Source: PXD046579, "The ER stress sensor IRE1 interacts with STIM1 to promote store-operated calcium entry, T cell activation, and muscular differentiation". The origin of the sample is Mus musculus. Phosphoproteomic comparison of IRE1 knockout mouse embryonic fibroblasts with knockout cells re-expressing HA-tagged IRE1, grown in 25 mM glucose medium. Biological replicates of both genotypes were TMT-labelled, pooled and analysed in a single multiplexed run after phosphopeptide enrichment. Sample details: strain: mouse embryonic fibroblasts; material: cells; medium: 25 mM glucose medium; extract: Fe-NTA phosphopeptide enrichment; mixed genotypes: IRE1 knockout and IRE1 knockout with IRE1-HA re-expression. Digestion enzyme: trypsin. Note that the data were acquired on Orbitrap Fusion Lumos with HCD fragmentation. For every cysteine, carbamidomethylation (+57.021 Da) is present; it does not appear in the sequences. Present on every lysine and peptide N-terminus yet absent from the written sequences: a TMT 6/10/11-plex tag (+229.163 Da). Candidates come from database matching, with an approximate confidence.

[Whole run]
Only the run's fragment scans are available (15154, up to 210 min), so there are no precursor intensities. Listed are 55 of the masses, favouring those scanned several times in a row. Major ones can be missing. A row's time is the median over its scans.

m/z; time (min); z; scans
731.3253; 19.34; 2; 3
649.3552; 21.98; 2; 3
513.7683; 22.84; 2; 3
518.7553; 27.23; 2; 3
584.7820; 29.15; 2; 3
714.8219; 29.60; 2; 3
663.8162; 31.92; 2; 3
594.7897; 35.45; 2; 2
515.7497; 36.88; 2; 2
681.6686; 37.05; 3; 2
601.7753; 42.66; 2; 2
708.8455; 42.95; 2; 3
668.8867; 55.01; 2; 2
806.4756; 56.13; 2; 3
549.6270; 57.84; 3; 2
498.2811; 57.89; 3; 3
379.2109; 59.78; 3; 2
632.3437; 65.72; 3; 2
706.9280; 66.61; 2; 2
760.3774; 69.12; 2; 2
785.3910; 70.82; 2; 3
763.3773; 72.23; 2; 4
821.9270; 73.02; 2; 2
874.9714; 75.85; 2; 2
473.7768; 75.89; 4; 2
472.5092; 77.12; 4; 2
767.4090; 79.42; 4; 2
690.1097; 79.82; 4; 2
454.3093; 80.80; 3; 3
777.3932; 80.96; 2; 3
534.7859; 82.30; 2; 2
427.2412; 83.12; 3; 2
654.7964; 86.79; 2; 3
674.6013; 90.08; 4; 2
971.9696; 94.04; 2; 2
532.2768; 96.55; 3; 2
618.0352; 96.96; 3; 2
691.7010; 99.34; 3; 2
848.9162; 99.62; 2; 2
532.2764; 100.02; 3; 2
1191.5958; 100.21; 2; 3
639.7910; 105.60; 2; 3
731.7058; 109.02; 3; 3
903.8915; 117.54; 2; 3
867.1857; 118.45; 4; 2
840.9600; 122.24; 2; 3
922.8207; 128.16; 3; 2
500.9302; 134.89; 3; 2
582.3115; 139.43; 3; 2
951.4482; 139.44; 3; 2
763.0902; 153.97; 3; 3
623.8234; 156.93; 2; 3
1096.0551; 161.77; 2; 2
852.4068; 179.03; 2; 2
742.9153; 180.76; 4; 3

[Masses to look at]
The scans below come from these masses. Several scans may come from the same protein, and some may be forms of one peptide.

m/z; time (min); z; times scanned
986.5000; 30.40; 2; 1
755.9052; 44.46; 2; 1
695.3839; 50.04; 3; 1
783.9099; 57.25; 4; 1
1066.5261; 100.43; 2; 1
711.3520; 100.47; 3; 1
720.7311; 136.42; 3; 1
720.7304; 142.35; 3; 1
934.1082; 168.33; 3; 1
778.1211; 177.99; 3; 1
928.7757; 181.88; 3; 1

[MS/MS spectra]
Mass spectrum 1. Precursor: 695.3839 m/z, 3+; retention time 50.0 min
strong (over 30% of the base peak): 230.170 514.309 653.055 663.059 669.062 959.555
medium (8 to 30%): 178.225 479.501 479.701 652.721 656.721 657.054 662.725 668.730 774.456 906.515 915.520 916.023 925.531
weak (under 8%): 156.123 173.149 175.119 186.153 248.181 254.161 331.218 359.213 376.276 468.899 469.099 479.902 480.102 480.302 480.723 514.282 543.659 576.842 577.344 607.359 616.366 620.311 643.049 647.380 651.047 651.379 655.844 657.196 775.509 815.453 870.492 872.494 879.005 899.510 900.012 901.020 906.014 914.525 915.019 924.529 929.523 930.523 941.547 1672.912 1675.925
Assignment: ESKSS[Phospho]PRPTAEK
Match confidence: 80%
Lower-ranked matches: ES[Phospho]KSSPRPTAEK [5%]; another sequence or form [15%]
From: AF4/FMR2 family member 4 (Aff4, Q9ESC8)
Interpreted peaks for the leading candidate: 230.170 -> intact tag, 331.218 -> a1, 359.213 -> b1, 376.276 -> y1, 514.309 -> y7^2, 655.844 -> b7^2, 662.725 -> prec-H3PO4^3, 774.456 -> y5, 775.509 -> a3, 959.555 -> b5-H3PO4

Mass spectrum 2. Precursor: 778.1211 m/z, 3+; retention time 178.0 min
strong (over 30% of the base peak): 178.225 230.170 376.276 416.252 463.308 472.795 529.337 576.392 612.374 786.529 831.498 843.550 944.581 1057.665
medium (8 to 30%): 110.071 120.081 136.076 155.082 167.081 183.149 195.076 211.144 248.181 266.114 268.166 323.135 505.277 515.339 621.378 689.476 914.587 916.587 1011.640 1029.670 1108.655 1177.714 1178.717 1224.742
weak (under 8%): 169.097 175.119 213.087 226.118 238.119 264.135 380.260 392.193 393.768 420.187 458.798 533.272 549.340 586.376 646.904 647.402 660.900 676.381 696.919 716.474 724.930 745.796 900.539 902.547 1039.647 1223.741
Assignment: EKDLLPS[Phospho]PAGPILSK
Match confidence: 99%
From: AF4/FMR2 family member 4 (Aff4, Q9ESC8)
Interpreted peaks: 155.082 -> internal GP, 169.097 -> internal PA, 183.149 -> internal LP-CO, 211.144 -> internal LP, 226.118 -> internal PAG, 230.170 -> intact tag, 268.166 -> internal GPI, 376.276 -> y1, 393.768 -> y5^2, 416.252 -> b3^2, 463.308 -> y2, 472.795 -> b4^2, 529.337 -> b5^2, 549.340 -> internal PAGPIL, 576.392 -> y3, 586.376 -> internal KDL, 612.374 -> b7-H3PO4^2, 660.900 -> b8-H3PO4^2, 689.476 -> y4, 716.474 -> b2, 724.930 -> b10-H3PO4^2, 786.529 -> y5, 831.498 -> b3, 843.550 -> y6, 914.587 -> y7, 916.587 -> a4, 944.581 -> b4, 1011.640 -> y8, 1029.670 -> a5, 1039.647 -> b5-H2O, 1057.665 -> b5, 1177.714 -> y10-H3PO4, 1178.717 -> y10-H3PO4 isotope, 1223.741 -> b7-H3PO4, 1224.742 -> b7-H3PO4 isotope

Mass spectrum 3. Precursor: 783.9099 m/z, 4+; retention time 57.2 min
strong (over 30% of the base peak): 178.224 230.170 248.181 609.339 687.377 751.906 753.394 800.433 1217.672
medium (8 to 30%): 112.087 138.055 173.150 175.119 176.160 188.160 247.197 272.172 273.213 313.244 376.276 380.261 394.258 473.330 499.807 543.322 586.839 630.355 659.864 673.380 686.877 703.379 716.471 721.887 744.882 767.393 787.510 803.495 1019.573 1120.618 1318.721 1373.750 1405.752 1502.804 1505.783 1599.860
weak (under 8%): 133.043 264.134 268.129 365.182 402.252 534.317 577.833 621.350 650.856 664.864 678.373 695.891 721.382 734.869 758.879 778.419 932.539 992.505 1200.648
Assignment: EKAPNSSSNCPPSTPTSESSKPR
Match confidence: 99%
From: AF4/FMR2 family member 4 (Aff4, Q9ESC8)
Interpreted peaks: 112.087 -> imm. R-NH3, 133.043 -> imm. C(cam), 175.119 -> y1, 230.170 -> intact tag, 272.172 -> y2, 394.258 -> b3^2, 402.252 -> y5^2, 499.807 -> b5^2, 534.317 -> b6-H2O^2, 543.322 -> b6^2, 577.833 -> b7-H2O^2, 586.839 -> b7^2, 609.339 -> y9^2, 621.350 -> b8-H2O^2, 630.355 -> b8^2, 650.856 -> y10-H2O^2, 659.864 -> y10^2, 678.373 -> b9-H2O^2, 687.377 -> b9^2, 703.379 -> y11^2, 716.471 -> b2, 751.906 -> y12^2, 758.879 -> b10-NH3^2, 767.393 -> b10^2, 787.510 -> b3, 800.433 -> y13^2, 803.495 -> y5, 932.539 -> y6, 1019.573 -> y7, 1120.618 -> y8, 1200.648 -> y9-NH3, 1217.672 -> y9, 1318.721 -> y10, 1373.750 -> b9, 1405.752 -> y11, 1502.804 -> y12, 1599.860 -> y13

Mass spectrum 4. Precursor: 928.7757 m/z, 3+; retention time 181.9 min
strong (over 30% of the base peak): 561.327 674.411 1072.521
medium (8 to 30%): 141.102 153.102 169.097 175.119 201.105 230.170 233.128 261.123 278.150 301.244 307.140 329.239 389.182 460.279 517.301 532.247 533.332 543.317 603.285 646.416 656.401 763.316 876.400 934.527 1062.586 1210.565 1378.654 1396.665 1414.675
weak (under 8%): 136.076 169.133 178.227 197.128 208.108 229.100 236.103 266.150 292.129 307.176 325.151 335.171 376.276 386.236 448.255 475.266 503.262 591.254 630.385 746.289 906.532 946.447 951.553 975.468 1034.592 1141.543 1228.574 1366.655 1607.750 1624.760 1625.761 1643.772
Assignment: VMTIPYQPMPASS[Phospho]PVICAGGQDR
Match confidence: 90%
Lower-ranked matches: VMTIPYQPMPAS[Phospho]SPVICAGGQDR [5%]
From: Poly(rC)-binding protein 1 (Pcbp1, P60335)
Interpreted peaks for the leading candidate: 136.076 -> imm. Y, 141.102 -> internal PA-CO, 169.097 -> internal PA, 169.133 -> internal PV-CO, 175.119 -> y1, 197.128 -> internal PV, 201.105 -> internal PM-CO, 229.100 -> internal PM, 230.170 -> intact tag, 233.128 -> internal PY-CO, 261.123 -> internal PY, 292.129 -> internal YQ, 301.244 -> a1, 329.239 -> b1, 389.182 -> internal PYQ, 460.279 -> b2, 532.247 -> y5, 533.332 -> a3, 543.317 -> b3-H2O, 561.327 -> b3, 603.285 -> y6, 646.416 -> a4, 656.401 -> b4-H2O, 674.411 -> b4, 746.289 -> y7-NH3, 763.316 -> y7, 876.400 -> y8, 906.532 -> a6, 934.527 -> b6, 975.468 -> y9, 1034.592 -> a7, 1062.586 -> b7, 1072.521 -> y10, 1141.543 -> y11-H3PO4, 1228.574 -> y12-H3PO4, 1396.665 -> y14-H3PO4, 1624.760 -> y16-H3PO4, 1625.761 -> y16-H3PO4 isotope

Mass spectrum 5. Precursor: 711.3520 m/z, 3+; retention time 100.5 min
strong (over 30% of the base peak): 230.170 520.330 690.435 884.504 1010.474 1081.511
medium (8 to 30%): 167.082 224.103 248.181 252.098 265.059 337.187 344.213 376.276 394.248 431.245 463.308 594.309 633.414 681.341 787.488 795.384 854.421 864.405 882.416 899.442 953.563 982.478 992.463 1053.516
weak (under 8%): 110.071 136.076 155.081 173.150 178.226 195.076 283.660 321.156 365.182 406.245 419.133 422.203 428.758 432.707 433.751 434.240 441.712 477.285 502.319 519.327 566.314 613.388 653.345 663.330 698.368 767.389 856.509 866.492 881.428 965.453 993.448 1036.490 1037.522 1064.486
Assignment: NSYSNSQAPS[Phospho]PGLGSK
Match confidence: 99%
From: AF4/FMR2 family member 4 (Aff4, Q9ESC8)
Interpreted peaks: 136.076 -> imm. Y, 155.081 -> internal PG, 230.170 -> intact tag, 265.059 -> internal PS[Phospho], 344.213 -> b1, 376.276 -> y1, 394.248 -> y6^2, 419.133 -> internal PS[Phospho]PG, 428.758 -> y7-H3PO4^2, 431.245 -> b2, 463.308 -> y2, 477.285 -> y8-H3PO4^2, 502.319 -> y3-H2O, 520.330 -> y3, 566.314 -> a3, 594.309 -> b3, 633.414 -> y4, 653.345 -> a4, 663.330 -> b4-H2O, 681.341 -> b4, 690.435 -> y5, 767.389 -> a5, 787.488 -> y6, 795.384 -> b5, 854.421 -> a6, 856.509 -> y7-H3PO4, 864.405 -> b6-H2O, 882.416 -> b6, 953.563 -> y8-H3PO4, 982.478 -> a7, 992.463 -> b7-H2O, 993.448 -> b7-NH3, 1010.474 -> b7, 1053.516 -> a8, 1064.486 -> b8-NH3, 1081.511 -> b8

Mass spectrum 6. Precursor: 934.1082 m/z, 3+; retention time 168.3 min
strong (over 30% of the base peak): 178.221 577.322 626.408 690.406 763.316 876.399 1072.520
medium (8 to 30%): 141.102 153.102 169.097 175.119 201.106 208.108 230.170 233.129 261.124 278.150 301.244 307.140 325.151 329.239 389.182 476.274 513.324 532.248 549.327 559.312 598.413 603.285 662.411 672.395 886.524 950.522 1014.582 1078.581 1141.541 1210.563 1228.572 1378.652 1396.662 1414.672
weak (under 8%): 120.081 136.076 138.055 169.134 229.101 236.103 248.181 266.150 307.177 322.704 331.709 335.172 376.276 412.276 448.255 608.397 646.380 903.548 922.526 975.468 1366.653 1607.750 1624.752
Relative to scan 4, this peptide measures about 16.00 Da heavier. The peaks in common include that scan's b1, y1, y5, y6, y7, y8, y9 and y10. Moved by the same mass: scan 4's b2 to 476.274, b3 to 577.322, b4 to 690.406, b6 to 950.522, b7 to 1078.581.
Assignment: VM[Oxidation]TIPYQPMPASS[Phospho]PVICAGGQDR
Match confidence: 90%
Lower-ranked matches: VM[Oxidation]TIPYQPMPAS[Phospho]SPVICAGGQDR [5%]
From: Poly(rC)-binding protein 1 (Pcbp1, P60335)
Interpreted peaks for the leading candidate: 136.076 -> imm. Y, 141.102 -> internal PA-CO, 169.097 -> internal PA, 175.119 -> y1, 201.106 -> internal PM-CO, 229.101 -> internal PM, 230.170 -> intact tag, 233.129 -> internal PY-CO, 261.124 -> internal PY, 301.244 -> a1, 329.239 -> b1, 389.182 -> internal PYQ, 412.276 -> b2-CH4SO, 476.274 -> b2, 513.324 -> b3-CH4SO, 532.248 -> y5, 549.327 -> a3, 559.312 -> b3-H2O, 577.322 -> b3, 603.285 -> y6, 626.408 -> b4-CH4SO, 662.411 -> a4, 672.395 -> b4-H2O, 690.406 -> b4, 763.316 -> y7, 876.399 -> y8, 886.524 -> b6-CH4SO, 922.526 -> a6, 950.522 -> b6, 975.468 -> y9, 1014.582 -> b7-CH4SO, 1072.520 -> y10, 1078.581 -> b7, 1141.541 -> y11-H3PO4, 1228.572 -> y12-H3PO4, 1396.662 -> y14-H3PO4, 1624.752 -> y16-H3PO4

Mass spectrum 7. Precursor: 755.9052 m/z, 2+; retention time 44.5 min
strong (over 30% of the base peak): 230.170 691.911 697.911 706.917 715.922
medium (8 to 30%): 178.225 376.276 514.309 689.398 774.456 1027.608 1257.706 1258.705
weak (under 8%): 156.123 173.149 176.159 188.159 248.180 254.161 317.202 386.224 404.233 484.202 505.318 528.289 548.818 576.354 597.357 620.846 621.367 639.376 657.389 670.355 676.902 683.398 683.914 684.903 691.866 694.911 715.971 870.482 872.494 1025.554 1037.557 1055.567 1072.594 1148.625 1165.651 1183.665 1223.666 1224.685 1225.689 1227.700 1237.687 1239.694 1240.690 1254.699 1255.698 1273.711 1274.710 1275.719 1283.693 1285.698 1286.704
Assignment: SS[Phospho]PRPTAEK
Match confidence: 99%
From: AF4/FMR2 family member 4 (Aff4, Q9ESC8)
Interpreted peaks: 230.170 -> intact tag, 317.202 -> b1, 376.276 -> y1, 386.224 -> b2-H3PO4, 484.202 -> b2, 505.318 -> y2, 514.309 -> y7^2, 548.818 -> y8-H3PO4^2, 576.354 -> y3, 639.376 -> b4-H3PO4, 706.917 -> prec-H3PO4^2, 774.456 -> y5, 1027.608 -> y7, 1037.557 -> b8-H3PO4

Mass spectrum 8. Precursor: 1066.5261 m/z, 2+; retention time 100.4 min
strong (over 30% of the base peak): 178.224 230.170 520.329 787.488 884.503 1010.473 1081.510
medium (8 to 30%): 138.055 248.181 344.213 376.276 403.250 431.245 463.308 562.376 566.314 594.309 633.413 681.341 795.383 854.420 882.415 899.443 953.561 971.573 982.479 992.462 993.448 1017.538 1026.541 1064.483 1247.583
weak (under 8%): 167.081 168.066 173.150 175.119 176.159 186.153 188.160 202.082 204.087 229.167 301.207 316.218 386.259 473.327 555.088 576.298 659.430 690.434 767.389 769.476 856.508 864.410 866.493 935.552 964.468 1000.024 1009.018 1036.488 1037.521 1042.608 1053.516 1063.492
The same neutral mass as scan 5, in a different charge state and at about the same time. The peaks in common include scan 5's b7, b8, y1, y2, y3, y4, y5 and y6.
Assignment: NSYSNSQAPS[Phospho]PGLGSK
Match confidence: 99%
From: AF4/FMR2 family member 4 (Aff4, Q9ESC8)
Interpreted peaks: 202.082 -> internal SN, 230.170 -> intact tag, 316.218 -> a1, 344.213 -> b1, 376.276 -> y1, 403.250 -> a2, 431.245 -> b2, 463.308 -> y2, 520.329 -> y3, 566.314 -> a3, 576.298 -> b3-H2O, 594.309 -> b3, 633.413 -> y4, 681.341 -> b4, 690.434 -> y5, 767.389 -> a5, 769.476 -> y6-H2O, 787.488 -> y6, 795.383 -> b5, 854.420 -> a6, 856.508 -> y7-H3PO4, 864.410 -> b6-H2O, 882.415 -> b6, 953.561 -> y8-H3PO4, 982.479 -> a7, 992.462 -> b7-H2O, 993.448 -> b7-NH3, 1010.473 -> b7, 1017.538 -> prec-H3PO4^2, 1053.516 -> a8, 1063.492 -> b8-H2O, 1064.483 -> b8-NH3, 1081.510 -> b8, 1247.583 -> b10-H3PO4

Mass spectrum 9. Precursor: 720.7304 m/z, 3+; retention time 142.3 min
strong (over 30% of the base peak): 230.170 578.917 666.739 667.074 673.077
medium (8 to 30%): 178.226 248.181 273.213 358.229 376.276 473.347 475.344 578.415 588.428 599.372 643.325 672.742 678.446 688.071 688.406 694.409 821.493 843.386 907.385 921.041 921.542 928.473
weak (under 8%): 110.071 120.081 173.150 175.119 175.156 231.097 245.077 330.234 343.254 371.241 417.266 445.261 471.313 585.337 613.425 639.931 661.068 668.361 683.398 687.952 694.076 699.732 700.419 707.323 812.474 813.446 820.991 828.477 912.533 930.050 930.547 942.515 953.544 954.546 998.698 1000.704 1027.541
Assignment: QSM[Oxidation]DMS[Phospho]PIKIVK
Match confidence: 99%
From: ATP-dependent RNA helicase DHX8 (Dhx8, A2A4P0)
Interpreted peaks: 230.170 -> intact tag, 330.234 -> a1, 358.229 -> b1, 376.276 -> y1, 417.266 -> a2, 445.261 -> b2, 473.347 -> y4^2, 475.344 -> y2, 578.415 -> y6^2, 578.917 -> y6^2 isotope, 588.428 -> y3, 643.325 -> b4-CH4SO, 678.446 -> y8-H3PO4^2, 688.071 -> prec-H3PO4^3, 707.323 -> b4, 907.385 -> b6-H3PO4

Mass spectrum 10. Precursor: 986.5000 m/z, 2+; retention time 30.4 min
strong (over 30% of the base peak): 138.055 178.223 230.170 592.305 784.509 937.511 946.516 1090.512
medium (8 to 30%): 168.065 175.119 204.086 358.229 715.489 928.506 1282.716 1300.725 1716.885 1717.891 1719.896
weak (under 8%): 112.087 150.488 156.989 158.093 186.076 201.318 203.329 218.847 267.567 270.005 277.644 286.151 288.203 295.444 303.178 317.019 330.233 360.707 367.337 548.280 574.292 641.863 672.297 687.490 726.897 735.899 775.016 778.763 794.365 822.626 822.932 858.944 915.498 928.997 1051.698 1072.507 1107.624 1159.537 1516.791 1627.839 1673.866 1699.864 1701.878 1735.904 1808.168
Assignment: QKS[Phospho]PAQSDSTTQR
Match confidence: 99%
From: AF4/FMR2 family member 4 (Aff4, Q9ESC8)
Interpreted peaks: 112.087 -> imm. R-NH3, 158.093 -> y1-NH3, 175.119 -> y1, 230.170 -> intact tag, 286.151 -> y2-NH3, 303.178 -> y2, 330.233 -> a1, 358.229 -> b1, 574.292 -> y5-H2O, 592.305 -> y5, 641.863 -> b8-H3PO4^2, 687.490 -> a2, 715.489 -> b2, 735.899 -> b10-H3PO4^2, 784.509 -> b3-H3PO4, 794.365 -> y7, 937.511 -> prec-H3PO4^2, 1072.507 -> y10-H2O, 1090.512 -> y10, 1159.537 -> y11-H3PO4, 1282.716 -> b8-H3PO4, 1516.791 -> y12-H3PO4

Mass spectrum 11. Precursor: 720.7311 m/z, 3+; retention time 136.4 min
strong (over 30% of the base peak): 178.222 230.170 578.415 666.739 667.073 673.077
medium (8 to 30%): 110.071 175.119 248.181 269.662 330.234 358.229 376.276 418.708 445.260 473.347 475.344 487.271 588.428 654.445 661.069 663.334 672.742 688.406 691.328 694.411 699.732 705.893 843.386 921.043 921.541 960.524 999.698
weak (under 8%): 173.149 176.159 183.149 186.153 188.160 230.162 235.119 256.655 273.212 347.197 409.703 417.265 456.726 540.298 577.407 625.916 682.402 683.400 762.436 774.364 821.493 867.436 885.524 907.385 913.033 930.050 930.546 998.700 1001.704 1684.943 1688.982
Same precursor as scan 9, but 6 min earlier. A modification may sit on another residue here, which would move the fragments between the two sites. Recurring here: that scan's b1, b2, y1, y2, y3, y4^2 and y6^2.
Assignment: QSMDM[Oxidation]S[Phospho]PIKIVK
Match confidence: 98%
From: ATP-dependent RNA helicase DHX8 (Dhx8, A2A4P0)
Interpreted peaks: 230.170 -> intact tag, 330.234 -> a1, 358.229 -> b1, 376.276 -> y1, 417.265 -> a2, 445.260 -> b2, 473.347 -> y4^2, 475.344 -> y2, 578.415 -> y6^2, 588.428 -> y3, 663.334 -> a4, 691.328 -> b4, 774.364 -> b5-CH4SO, 907.385 -> b6-H3PO4

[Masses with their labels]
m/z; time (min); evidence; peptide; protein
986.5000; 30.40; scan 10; QKS[Phospho]PAQSDSTTQR; Aff4
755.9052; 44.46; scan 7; SS[Phospho]PRPTAEK; Aff4
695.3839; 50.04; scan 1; ESKSS[Phospho]PRPTAEK (site uncertain); Aff4
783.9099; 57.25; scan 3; EKAPNSSSNCPPSTPTSESSKPR; Aff4
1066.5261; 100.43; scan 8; NSYSNSQAPS[Phospho]PGLGSK; Aff4
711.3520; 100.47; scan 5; NSYSNSQAPS[Phospho]PGLGSK; Aff4
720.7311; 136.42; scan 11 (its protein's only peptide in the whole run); QSMDM[Oxidation]S[Phospho]PIKIVK; Dhx8 (rests on one peptide)
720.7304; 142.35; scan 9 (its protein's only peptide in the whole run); QSM[Oxidation]DMS[Phospho]PIKIVK; Dhx8 (rests on one peptide)
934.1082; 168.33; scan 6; VM[Oxidation]TIPYQPMPASS[Phospho]PVICAGGQDR (site uncertain); Pcbp1
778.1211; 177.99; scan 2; EKDLLPS[Phospho]PAGPILSK; Aff4
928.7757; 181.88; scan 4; VMTIPYQPMPASS[Phospho]PVICAGGQDR (site uncertain); Pcbp1

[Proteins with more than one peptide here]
- Scans 1, 2, 3, 5, 7, 8 and 10: 6 peptides of AF4/FMR2 family member 4 (Aff4, Q9ESC8). These scans cover residues 542-554, 611-622, 803-817, 877-899 and 1031-1046 of its 1160 residues.